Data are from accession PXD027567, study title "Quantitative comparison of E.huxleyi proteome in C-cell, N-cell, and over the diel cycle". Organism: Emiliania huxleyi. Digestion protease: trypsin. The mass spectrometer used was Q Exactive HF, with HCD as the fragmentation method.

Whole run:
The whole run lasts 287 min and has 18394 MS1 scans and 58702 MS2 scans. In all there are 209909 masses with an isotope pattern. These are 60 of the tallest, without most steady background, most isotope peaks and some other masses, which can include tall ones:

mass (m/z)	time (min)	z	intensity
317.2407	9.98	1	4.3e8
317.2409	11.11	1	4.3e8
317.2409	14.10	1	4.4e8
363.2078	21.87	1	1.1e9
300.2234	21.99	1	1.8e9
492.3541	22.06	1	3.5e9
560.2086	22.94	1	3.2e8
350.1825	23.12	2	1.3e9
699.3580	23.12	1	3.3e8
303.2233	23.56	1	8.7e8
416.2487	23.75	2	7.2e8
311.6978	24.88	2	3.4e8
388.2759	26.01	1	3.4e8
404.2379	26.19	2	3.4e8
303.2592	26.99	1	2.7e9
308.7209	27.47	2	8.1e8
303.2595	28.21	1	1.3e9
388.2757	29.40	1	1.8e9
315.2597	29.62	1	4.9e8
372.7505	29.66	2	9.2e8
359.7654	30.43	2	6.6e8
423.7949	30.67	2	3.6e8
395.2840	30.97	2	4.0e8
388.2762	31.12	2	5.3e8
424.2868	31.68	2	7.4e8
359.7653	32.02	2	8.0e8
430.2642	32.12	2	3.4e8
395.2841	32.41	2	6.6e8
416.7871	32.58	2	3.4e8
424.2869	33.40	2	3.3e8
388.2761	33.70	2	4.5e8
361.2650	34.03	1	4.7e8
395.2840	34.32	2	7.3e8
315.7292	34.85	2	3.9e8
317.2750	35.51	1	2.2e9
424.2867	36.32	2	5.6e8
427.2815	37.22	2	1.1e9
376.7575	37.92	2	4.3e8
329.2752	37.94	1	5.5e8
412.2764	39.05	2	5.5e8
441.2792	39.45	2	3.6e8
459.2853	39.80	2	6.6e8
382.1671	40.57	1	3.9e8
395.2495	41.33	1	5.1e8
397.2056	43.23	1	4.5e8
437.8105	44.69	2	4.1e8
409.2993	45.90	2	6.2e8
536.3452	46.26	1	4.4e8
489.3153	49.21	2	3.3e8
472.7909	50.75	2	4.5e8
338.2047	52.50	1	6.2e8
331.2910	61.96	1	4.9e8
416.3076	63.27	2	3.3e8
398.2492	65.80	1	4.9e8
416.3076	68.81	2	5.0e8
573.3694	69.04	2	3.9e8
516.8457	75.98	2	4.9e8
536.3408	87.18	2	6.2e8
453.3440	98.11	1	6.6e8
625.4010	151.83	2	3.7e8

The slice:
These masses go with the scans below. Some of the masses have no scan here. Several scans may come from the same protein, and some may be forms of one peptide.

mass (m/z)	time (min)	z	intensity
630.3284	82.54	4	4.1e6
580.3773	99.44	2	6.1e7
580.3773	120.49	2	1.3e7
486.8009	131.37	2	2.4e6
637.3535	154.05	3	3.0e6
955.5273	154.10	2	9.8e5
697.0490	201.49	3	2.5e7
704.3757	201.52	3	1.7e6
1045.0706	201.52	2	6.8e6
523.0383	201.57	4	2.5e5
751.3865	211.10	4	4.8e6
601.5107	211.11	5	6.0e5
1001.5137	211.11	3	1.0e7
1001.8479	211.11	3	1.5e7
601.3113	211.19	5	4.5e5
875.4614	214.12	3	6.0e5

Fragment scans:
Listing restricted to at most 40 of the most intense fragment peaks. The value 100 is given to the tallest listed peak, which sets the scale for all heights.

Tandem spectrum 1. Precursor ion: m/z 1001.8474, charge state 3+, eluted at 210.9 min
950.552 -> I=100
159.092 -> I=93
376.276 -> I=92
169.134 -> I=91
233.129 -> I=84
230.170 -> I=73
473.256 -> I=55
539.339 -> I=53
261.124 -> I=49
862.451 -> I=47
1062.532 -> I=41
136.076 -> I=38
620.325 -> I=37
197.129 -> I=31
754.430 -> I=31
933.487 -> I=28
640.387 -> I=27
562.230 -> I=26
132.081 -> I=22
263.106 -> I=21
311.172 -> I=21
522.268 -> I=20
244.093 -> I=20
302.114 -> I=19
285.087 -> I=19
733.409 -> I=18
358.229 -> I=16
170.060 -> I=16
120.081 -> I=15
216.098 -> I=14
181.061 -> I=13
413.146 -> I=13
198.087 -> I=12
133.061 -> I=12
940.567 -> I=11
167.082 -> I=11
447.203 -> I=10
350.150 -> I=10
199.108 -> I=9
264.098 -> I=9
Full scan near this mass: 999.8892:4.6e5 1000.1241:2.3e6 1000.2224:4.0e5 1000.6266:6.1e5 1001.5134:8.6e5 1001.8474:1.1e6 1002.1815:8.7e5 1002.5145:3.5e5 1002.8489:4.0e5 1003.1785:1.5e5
Peak labels: 376.276 is y1 +K[TMT6plex], 539.339 is y2 +Y, 640.387 is y3 +T, 754.430 is y4 +N, 950.552 is y6 +PV, 358.229 is b1 +[TMT6plex]-Q, 473.256 is b2 +D, 620.325 is b3 +F, 733.409 is b4 +L, 862.451 is b5 +E, 933.487 is b6 +A, 1062.532 is b7 +E, 169.134 is PV-CO internal, 197.129 is PV internal, 198.087 is QS-H2O internal, 216.098 is QS internal, 233.129 is PY-CO internal, 244.093 is DQ internal, 261.124 is PY internal, 302.114 is WD internal, 311.172 is PVN internal, 350.150 is YW internal, 447.203 is PYW internal, 562.230 is PYWD internal, 120.081 is imm F, 136.076 is imm Y, 159.092 is imm W, 230.170 is whole tag
Assignment: [TMT6plex]-QDFLEAEPYWDQSTIPVNTYK[TMT6plex] as its M+1 isotope
Assignment confidence: very high
Protein: ferredoxin--NADP(+) reductase (EMIHUDRAFT_432385, R1DUZ9)

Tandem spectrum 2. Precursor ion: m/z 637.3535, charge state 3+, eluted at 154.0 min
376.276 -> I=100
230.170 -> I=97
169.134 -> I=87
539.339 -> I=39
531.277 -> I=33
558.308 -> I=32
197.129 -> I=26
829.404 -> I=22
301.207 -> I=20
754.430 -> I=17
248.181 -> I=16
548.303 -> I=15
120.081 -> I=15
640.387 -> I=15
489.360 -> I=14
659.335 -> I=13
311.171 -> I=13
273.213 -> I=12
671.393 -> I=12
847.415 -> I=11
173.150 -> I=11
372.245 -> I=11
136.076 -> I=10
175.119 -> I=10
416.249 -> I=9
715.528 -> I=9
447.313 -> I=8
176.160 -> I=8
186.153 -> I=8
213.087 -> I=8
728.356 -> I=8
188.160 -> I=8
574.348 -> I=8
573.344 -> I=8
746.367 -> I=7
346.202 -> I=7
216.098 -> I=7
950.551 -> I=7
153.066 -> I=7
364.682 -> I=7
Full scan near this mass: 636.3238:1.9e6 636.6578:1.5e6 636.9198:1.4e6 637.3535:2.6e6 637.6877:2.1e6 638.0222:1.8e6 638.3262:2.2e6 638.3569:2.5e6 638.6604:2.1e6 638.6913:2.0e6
Peak labels: 376.276 is y1 +K[TMT6plex], 539.339 is y2 +Y, 640.387 is y3 +T, 754.430 is y4 +N, 950.551 is y6 +PV, 416.249 is b1 +[TMT6plex]-W, 531.277 is b2 +D, 659.335 is b3 +Q, 746.367 is b4 +S, 847.415 is b5 +T, 728.356 is b4-H2O, 829.404 is b5-H2O, 311.171 is PVN internal, 136.076 is imm Y, 230.170 is whole tag
Assignment: [TMT6plex]-WDQSTIPVNTYK[TMT6plex]
Assignment confidence: very high
Protein: ferredoxin--NADP(+) reductase (EMIHUDRAFT_432385, R1DUZ9)

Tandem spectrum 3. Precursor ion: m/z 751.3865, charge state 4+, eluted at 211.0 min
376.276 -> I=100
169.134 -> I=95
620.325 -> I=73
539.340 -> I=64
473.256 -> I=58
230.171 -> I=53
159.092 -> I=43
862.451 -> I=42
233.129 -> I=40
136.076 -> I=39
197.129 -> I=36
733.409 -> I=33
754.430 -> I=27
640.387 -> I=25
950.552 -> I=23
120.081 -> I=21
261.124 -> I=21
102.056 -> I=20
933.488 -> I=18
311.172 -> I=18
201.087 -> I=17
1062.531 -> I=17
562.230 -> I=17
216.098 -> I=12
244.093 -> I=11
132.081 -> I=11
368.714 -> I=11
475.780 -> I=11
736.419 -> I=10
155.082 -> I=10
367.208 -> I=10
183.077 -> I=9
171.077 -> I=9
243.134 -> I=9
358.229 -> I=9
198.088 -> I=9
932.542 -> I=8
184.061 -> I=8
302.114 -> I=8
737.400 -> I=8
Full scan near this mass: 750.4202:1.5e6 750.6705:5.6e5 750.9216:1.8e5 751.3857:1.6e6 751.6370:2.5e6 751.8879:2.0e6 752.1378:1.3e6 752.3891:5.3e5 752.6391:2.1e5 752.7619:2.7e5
Relative to scan 2, the neutral mass is about 1092.48 Da heavier. Recurring here: that scan's y1, y2, y3, y4 and y6.
Peak labels: 376.276 is y1 +K[TMT6plex], 539.340 is y2 +Y, 640.387 is y3 +T, 754.430 is y4 +N, 950.552 is y6 +PV, 475.780 is y6²⁺, 358.229 is b1 +[TMT6plex]-Q, 473.256 is b2 +D, 620.325 is b3 +F, 733.409 is b4 +L, 862.451 is b5 +E, 933.488 is b6 +A, 1062.531 is b7 +E, 736.419 is y4-H2O, 737.400 is y4-NH3, 368.714 is y4-H2O²⁺, 932.542 is y6-H2O, 169.134 is PV-CO internal, 183.077 is EA-H2O internal, 197.129 is PV internal, 198.088 is QS-H2O internal, 201.087 is EA internal, 216.098 is QS internal, 233.129 is PY-CO internal, 243.134 is LE internal, 244.093 is DQ internal, 261.124 is PY internal, 302.114 is WD internal, 311.172 is PVN internal, 562.230 is PYWD internal, 102.056 is imm E, 120.081 is imm F, 136.076 is imm Y, 159.092 is imm W, 230.171 is whole tag
Assignment: [TMT6plex]-QDFLEAEPYWDQSTIPVNTYK[TMT6plex]
Assignment confidence: very high
Protein: ferredoxin--NADP(+) reductase (EMIHUDRAFT_432385, R1DUZ9)

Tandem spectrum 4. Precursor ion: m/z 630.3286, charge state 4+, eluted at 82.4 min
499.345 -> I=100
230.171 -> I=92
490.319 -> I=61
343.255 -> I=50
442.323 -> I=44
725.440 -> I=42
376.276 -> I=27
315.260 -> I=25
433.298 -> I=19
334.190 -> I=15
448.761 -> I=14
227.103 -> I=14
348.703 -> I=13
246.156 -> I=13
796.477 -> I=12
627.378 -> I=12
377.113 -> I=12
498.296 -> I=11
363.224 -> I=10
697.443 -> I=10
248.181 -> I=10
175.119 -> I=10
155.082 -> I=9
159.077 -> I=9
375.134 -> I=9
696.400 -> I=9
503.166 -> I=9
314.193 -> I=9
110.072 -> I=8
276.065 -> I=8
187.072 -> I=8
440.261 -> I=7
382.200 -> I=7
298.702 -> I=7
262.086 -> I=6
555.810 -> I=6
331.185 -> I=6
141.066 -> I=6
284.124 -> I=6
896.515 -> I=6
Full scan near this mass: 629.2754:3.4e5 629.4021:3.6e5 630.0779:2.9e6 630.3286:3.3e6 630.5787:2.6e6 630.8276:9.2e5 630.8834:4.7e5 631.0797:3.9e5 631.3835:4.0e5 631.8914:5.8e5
Peak labels: 376.276 is y1 +K[TMT6plex], 433.298 is y2 +G, 490.319 is y3 +G, 627.378 is y4 +H, 314.193 is y4²⁺, 343.255 is b1 +[TMT6plex]-I, 442.323 is b2 +V, 499.345 is b3 +G, 725.440 is b5 +PE, 796.477 is b6 +A, 696.400 is y5-H2O, 348.703 is y5-H2O²⁺, 896.515 is y7-CH4SO, 315.260 is a1, 697.443 is a5, 141.066 is TG-H2O internal, 155.082 is GP internal, 159.077 is TG internal, 187.072 is GE internal, 227.103 is PE internal, 262.086 is TC[Carbamidomethyl] internal, 276.065 is C[Carbamidomethyl]D internal, 284.124 is GPE internal, 375.134 is C[Carbamidomethyl]DV internal, 377.113 is TC[Carbamidomethyl]D internal, 110.072 is imm H, 230.171 is whole tag
Assignment: [TMT6plex]-IVGPEATGETC[Carbamidomethyl]DVVM[Oxidation]SHGGK[TMT6plex]
Assignment confidence: high
Protein: a variant or close relative of ferredoxin--NADP(+) reductase (EMIHUDRAFT_432385, R1DUZ9)

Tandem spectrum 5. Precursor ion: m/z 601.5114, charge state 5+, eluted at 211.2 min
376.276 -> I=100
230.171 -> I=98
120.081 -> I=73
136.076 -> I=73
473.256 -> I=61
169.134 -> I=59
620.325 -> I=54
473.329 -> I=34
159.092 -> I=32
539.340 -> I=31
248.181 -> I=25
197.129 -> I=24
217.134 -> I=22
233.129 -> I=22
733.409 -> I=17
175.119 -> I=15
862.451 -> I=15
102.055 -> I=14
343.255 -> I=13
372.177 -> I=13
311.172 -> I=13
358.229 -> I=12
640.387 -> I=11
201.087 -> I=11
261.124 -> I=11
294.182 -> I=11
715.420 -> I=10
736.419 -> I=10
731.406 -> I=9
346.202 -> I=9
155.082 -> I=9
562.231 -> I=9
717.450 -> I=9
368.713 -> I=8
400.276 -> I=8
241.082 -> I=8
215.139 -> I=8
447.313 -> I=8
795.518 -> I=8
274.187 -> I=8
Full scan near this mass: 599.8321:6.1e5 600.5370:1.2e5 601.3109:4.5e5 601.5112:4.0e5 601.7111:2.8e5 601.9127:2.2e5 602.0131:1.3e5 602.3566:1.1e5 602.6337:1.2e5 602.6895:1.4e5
Peak labels: 376.276 is y1 +K[TMT6plex], 539.340 is y2 +Y, 640.387 is y3 +T, 358.229 is b1 +[TMT6plex]-Q, 473.256 is b2 +D, 620.325 is b3 +F, 733.409 is b4 +L, 862.451 is b5 +E, 736.419 is y4-H2O, 368.713 is y4-H2O²⁺, 169.134 is PV-CO internal, 197.129 is PV internal, 201.087 is EA internal, 215.139 is TI internal, 233.129 is PY-CO internal, 261.124 is PY internal, 311.172 is PVN internal, 562.231 is PYWD internal, 102.055 is imm E, 120.081 is imm F, 136.076 is imm Y, 159.092 is imm W, 230.171 is whole tag
Assignment: [TMT6plex]-QDFLEAEPYWDQSTIPVNTYK[TMT6plex] as its M+1 isotope
Assignment confidence: high
Protein: ferredoxin--NADP(+) reductase (EMIHUDRAFT_432385, R1DUZ9)

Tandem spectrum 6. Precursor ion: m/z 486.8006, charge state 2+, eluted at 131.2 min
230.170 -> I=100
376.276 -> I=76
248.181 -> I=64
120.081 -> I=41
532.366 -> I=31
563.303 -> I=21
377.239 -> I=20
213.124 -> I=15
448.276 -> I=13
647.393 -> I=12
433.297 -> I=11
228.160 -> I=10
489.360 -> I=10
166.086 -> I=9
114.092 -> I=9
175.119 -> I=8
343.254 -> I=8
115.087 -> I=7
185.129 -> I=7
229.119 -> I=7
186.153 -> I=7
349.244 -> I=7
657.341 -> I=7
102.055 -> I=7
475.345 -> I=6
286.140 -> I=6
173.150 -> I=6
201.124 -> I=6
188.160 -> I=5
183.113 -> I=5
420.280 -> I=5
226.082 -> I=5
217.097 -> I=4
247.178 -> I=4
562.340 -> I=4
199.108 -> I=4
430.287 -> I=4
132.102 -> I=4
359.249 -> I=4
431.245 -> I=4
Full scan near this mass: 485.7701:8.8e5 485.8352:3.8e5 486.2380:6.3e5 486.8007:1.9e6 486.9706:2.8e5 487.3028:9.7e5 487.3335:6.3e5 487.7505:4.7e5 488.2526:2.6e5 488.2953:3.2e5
Peak labels: 376.276 is y1 +K[TMT6plex], 475.345 is y2 +V, 532.366 is y3 +G, 647.393 is y4 +D, 213.124 is b2 +[Acetyl]-GI, 359.249 is y1-NH3, 185.129 is a2, 286.140 is IDG internal, 230.170 is whole tag
Assignment: [Acetyl]-GIIDGVK[TMT6plex]
Assignment confidence: moderate
Could also be: [Acetyl]-GLLDGVK[TMT6plex] - very low
The I/L forms fit the peaks equally well.
Protein: ferredoxin--NADP(+) reductase (EMIHUDRAFT_432385, R1DUZ9)

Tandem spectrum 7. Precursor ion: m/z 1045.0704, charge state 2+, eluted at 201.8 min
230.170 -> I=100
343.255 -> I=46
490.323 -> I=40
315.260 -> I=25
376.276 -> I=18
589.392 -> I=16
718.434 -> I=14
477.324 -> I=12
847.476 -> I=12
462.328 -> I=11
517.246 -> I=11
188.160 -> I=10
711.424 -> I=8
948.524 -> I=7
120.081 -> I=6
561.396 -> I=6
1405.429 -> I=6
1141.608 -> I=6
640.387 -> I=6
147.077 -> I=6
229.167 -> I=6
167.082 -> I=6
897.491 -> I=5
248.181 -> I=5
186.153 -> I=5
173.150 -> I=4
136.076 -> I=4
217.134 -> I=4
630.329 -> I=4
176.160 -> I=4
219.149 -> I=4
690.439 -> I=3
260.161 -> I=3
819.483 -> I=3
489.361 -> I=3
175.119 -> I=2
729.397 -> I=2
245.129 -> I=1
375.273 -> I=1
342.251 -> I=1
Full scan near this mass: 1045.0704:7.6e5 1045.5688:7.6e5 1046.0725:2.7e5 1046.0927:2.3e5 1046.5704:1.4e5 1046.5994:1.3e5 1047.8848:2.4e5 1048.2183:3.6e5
Peak labels: 376.276 is y1 +K[TMT6plex], 477.324 is y2 +T, 640.387 is y3 +Y, 711.424 is y4 +A, 897.491 is y6 +GE, 1141.608 is y8 +PF, 343.255 is b1 +[TMT6plex]-L, 490.323 is b2 +F, 589.392 is b3 +V, 718.434 is b4 +E, 847.476 is b5 +E, 948.524 is b6 +T, 315.260 is a1, 462.328 is a2, 561.396 is a3, 690.439 is a4, 819.483 is a5, 217.134 is PF-CO internal, 245.129 is PF internal, 120.081 is imm F, 136.076 is imm Y, 230.170 is whole tag
Assignment: [TMT6plex]-LFVEETPFGEAYTK[TMT6plex]
Assignment confidence: very high
Protein: a variant or close relative of ferredoxin--NADP(+) reductase (EMIHUDRAFT_432385, R1DUZ9)

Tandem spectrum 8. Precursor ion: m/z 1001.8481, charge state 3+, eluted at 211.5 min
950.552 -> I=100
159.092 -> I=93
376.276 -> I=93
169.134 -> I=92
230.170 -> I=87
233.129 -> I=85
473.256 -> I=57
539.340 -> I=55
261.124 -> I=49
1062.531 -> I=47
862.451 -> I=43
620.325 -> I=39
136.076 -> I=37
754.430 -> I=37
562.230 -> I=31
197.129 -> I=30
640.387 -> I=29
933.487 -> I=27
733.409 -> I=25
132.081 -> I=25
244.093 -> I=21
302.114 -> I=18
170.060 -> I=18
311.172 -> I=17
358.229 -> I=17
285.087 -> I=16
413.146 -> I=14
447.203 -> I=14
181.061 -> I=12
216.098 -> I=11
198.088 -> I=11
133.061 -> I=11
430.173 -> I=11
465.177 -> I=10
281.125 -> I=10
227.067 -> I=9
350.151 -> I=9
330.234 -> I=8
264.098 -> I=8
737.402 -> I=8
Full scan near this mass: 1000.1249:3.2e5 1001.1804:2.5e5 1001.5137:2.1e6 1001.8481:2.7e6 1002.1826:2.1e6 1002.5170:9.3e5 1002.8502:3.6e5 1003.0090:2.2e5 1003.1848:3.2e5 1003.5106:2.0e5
Peak labels: 376.276 is y1 +K[TMT6plex], 539.340 is y2 +Y, 640.387 is y3 +T, 754.430 is y4 +N, 950.552 is y6 +PV, 358.229 is b1 +[TMT6plex]-Q, 473.256 is b2 +D, 620.325 is b3 +F, 733.409 is b4 +L, 862.451 is b5 +E, 933.487 is b6 +A, 1062.531 is b7 +E, 737.402 is y4-NH3, 330.234 is a1, 169.134 is PV-CO internal, 197.129 is PV internal, 198.088 is QS-H2O internal, 216.098 is QS internal, 233.129 is PY-CO internal, 244.093 is DQ internal, 261.124 is PY internal, 302.114 is WD internal, 311.172 is PVN internal, 350.151 is YW internal, 430.173 is WDQ internal, 447.203 is PYW internal, 465.177 is YWD internal, 562.230 is PYWD internal, 136.076 is imm Y, 159.092 is imm W, 230.170 is whole tag
Assignment: [TMT6plex]-QDFLEAEPYWDQSTIPVNTYK[TMT6plex] as its M+1 isotope
Assignment confidence: very high
Protein: ferredoxin--NADP(+) reductase (EMIHUDRAFT_432385, R1DUZ9)

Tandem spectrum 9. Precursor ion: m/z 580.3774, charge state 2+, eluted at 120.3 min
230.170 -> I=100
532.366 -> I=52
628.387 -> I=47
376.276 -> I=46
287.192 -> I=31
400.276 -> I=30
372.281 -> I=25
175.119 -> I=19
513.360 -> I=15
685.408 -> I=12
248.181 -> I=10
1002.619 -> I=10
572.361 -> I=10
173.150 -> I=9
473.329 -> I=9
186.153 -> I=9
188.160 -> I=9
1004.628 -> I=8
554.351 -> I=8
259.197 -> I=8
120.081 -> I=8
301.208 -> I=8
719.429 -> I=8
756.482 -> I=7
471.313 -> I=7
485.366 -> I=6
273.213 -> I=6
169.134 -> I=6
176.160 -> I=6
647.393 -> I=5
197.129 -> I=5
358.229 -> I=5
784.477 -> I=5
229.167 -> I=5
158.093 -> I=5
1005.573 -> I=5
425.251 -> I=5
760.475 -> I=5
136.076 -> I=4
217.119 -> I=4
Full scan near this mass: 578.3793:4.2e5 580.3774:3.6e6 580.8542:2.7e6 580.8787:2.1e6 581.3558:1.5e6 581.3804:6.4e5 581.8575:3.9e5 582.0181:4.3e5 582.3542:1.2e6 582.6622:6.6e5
Peak labels: 376.276 is y1 +K[TMT6plex], 532.366 is y3 +GV, 647.393 is y4 +D, 760.475 is y5 +I, 287.192 is b1 +[TMT6plex]-G, 400.276 is b2 +I, 513.360 is b3 +I, 628.387 is b4 +D, 685.408 is b5 +G, 784.477 is b6 +V, 259.197 is a1, 372.281 is a2, 485.366 is a3, 756.482 is a6, 230.170 is whole tag
Assignment: [TMT6plex]-GIIDGVK[TMT6plex]
Assignment confidence: moderate
Could also be: [TMT6plex]-GLLDGVK[TMT6plex] - very low
The I/L forms fit the peaks equally well.
Protein: ferredoxin--NADP(+) reductase (EMIHUDRAFT_432385, R1DUZ9)

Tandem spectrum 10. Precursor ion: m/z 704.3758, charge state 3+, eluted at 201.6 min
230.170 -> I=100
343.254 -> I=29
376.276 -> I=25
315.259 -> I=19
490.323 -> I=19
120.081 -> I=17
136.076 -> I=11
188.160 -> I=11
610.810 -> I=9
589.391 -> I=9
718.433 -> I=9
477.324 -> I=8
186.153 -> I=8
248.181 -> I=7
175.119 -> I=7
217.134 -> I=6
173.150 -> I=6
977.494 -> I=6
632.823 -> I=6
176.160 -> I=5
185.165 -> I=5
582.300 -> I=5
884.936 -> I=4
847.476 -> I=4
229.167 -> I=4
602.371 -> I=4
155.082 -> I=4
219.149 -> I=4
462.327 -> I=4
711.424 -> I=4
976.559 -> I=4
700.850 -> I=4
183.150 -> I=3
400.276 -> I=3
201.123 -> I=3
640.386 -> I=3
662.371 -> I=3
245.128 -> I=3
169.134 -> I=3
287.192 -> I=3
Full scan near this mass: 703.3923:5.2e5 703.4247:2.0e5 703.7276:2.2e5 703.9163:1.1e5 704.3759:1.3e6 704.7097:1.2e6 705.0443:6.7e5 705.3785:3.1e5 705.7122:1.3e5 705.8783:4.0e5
Compared with scan 7, the neutral mass is about 21.98 Da heavier. Shared peaks include that scan's b2, b3, b4, b5, y1, y2, y3 and y4.
Peak labels: 376.276 is y1 +K[TMT6plex], 477.324 is y2 +T, 640.386 is y3 +Y, 711.424 is y4 +A, 582.300 is y8²⁺, 632.823 is y9²⁺ +T, 884.936 is y13²⁺, 343.254 is b1 +[TMT6plex]-L, 490.323 is b2 +F, 589.391 is b3 +V, 718.433 is b4 +E, 847.476 is b5 +E, 315.259 is a1, 462.327 is a2, 217.134 is PF-CO internal, 245.128 is PF internal, 120.081 is imm F, 136.076 is imm Y, 230.170 is whole tag
Assignment: [TMT6plex]-LFVEETPFGEAYTK[TMT6plex] with a sodium ion in place of a proton (+21.982 Da) (unlocalised)
Assignment confidence: high
Protein: a variant or close relative of ferredoxin--NADP(+) reductase (EMIHUDRAFT_432385, R1DUZ9)

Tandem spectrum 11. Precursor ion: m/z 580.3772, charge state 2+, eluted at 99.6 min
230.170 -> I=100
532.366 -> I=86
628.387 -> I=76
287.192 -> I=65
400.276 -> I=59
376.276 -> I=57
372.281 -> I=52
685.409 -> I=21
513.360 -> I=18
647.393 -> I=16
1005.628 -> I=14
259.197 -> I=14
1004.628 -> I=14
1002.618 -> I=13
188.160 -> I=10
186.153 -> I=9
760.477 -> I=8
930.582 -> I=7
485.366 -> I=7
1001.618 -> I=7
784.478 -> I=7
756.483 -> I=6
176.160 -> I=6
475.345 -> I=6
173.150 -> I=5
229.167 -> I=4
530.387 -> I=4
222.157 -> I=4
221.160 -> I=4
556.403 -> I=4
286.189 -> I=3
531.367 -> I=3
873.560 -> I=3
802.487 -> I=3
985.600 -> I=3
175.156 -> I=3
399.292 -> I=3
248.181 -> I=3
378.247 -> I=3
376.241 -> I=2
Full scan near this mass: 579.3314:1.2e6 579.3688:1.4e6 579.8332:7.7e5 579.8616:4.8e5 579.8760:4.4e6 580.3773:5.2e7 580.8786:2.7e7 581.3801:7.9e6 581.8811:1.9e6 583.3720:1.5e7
Peak labels: 376.276 is y1 +K[TMT6plex], 475.345 is y2 +V, 532.366 is y3 +G, 647.393 is y4 +D, 760.477 is y5 +I, 873.560 is y6 +I, 287.192 is b1 +[TMT6plex]-G, 400.276 is b2 +I, 513.360 is b3 +I, 628.387 is b4 +D, 685.409 is b5 +G, 784.478 is b6 +V, 259.197 is a1, 372.281 is a2, 485.366 is a3, 756.483 is a6, 230.170 is whole tag
Assignment: [TMT6plex]-GIIDGVK[TMT6plex]
Assignment confidence: moderate
Could also be: [TMT6plex]-GLLDGVK[TMT6plex] - very low
The I/L forms fit the peaks equally well.
Protein: ferredoxin--NADP(+) reductase (EMIHUDRAFT_432385, R1DUZ9)

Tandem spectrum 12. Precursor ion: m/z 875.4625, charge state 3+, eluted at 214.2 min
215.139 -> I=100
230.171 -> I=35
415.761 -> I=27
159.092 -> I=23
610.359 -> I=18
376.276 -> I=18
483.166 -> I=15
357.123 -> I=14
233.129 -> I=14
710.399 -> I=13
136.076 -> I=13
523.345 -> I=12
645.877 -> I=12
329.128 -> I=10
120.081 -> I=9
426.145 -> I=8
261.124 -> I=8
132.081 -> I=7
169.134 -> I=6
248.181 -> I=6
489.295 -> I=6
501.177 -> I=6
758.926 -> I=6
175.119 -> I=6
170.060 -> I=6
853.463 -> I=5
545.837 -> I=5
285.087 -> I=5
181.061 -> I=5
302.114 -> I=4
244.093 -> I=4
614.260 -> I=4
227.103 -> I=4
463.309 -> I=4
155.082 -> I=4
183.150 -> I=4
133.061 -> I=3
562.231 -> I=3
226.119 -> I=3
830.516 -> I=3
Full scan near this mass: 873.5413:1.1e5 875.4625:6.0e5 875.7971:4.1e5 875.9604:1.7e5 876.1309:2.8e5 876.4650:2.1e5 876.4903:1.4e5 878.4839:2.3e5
Peak labels: 215.139 is y2 +PV, 830.516 is b3 +[TMT6plex]-K[TMT6plex]QD, 415.761 is b3²⁺, 489.295 is b4²⁺ +F, 545.837 is b5²⁺ +L, 610.359 is b6²⁺ +E, 645.877 is b7²⁺ +A, 710.399 is b8²⁺ +E, 758.926 is b9²⁺ +P, 227.103 is EP internal, 233.129 is PY-CO internal, 244.093 is QD internal, 261.124 is PY internal, 302.114 is WD internal, 562.231 is PYWD internal, 120.081 is imm F, 136.076 is imm Y, 159.092 is imm W, 230.171 is whole tag
Assignment: [TMT6plex]-K[TMT6plex]QDFLEAEPYWDQSTIPV
Assignment confidence: high
Protein: ferredoxin--NADP(+) reductase (EMIHUDRAFT_432385, R1DUZ9)

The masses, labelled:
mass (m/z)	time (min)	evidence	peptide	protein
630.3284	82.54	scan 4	[TMT6plex]-IVGPEATGETC[Carbamidomethyl]DVVM[Oxidation]SHGGK[TMT6plex]	a variant or close relative of ferredoxin--NADP(+) reductase (R1DUZ9)
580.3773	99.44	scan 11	[TMT6plex]-GIIDGVK[TMT6plex] (I or L uncertain)	ferredoxin--NADP(+) reductase (R1DUZ9)
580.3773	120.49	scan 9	[TMT6plex]-GIIDGVK[TMT6plex] (I or L uncertain)	ferredoxin--NADP(+) reductase (R1DUZ9)
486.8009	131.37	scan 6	[Acetyl]-GIIDGVK[TMT6plex] (I or L uncertain)	ferredoxin--NADP(+) reductase (R1DUZ9)
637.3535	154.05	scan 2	[TMT6plex]-WDQSTIPVNTYK[TMT6plex]	ferredoxin--NADP(+) reductase (R1DUZ9)
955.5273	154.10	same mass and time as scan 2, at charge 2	[TMT6plex]-WDQSTIPVNTYK[TMT6plex]	ferredoxin--NADP(+) reductase (R1DUZ9)
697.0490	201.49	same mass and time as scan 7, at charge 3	[TMT6plex]-LFVEETPFGEAYTK[TMT6plex]	a variant or close relative of ferredoxin--NADP(+) reductase (R1DUZ9)
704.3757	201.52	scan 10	[TMT6plex]-LFVEETPFGEAYTK[TMT6plex] and a sodium ion in place of a proton (+21.982 Da), position not fixed by the fragments	a variant or close relative of ferredoxin--NADP(+) reductase (R1DUZ9)
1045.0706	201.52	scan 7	[TMT6plex]-LFVEETPFGEAYTK[TMT6plex]	a variant or close relative of ferredoxin--NADP(+) reductase (R1DUZ9)
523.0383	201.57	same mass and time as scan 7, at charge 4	[TMT6plex]-LFVEETPFGEAYTK[TMT6plex]	a variant or close relative of ferredoxin--NADP(+) reductase (R1DUZ9)
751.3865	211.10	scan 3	[TMT6plex]-QDFLEAEPYWDQSTIPVNTYK[TMT6plex]	ferredoxin--NADP(+) reductase (R1DUZ9)
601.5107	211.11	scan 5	[TMT6plex]-QDFLEAEPYWDQSTIPVNTYK[TMT6plex] as its M+1 isotope	ferredoxin--NADP(+) reductase (R1DUZ9)
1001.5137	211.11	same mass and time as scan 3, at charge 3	[TMT6plex]-QDFLEAEPYWDQSTIPVNTYK[TMT6plex]	ferredoxin--NADP(+) reductase (R1DUZ9)
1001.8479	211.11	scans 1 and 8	[TMT6plex]-QDFLEAEPYWDQSTIPVNTYK[TMT6plex] as its M+1 isotope	ferredoxin--NADP(+) reductase (R1DUZ9)
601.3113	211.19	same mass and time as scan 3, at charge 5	[TMT6plex]-QDFLEAEPYWDQSTIPVNTYK[TMT6plex]	ferredoxin--NADP(+) reductase (R1DUZ9)
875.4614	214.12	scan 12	[TMT6plex]-K[TMT6plex]QDFLEAEPYWDQSTIPV	ferredoxin--NADP(+) reductase (R1DUZ9)

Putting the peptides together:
- Scans 1, 2, 3, 4, 5, 6, 7, 8, 9, 10, 11 and 12: 6 peptides of ferredoxin--NADP(+) reductase (EMIHUDRAFT_432385, R1DUZ9) or of its close relatives.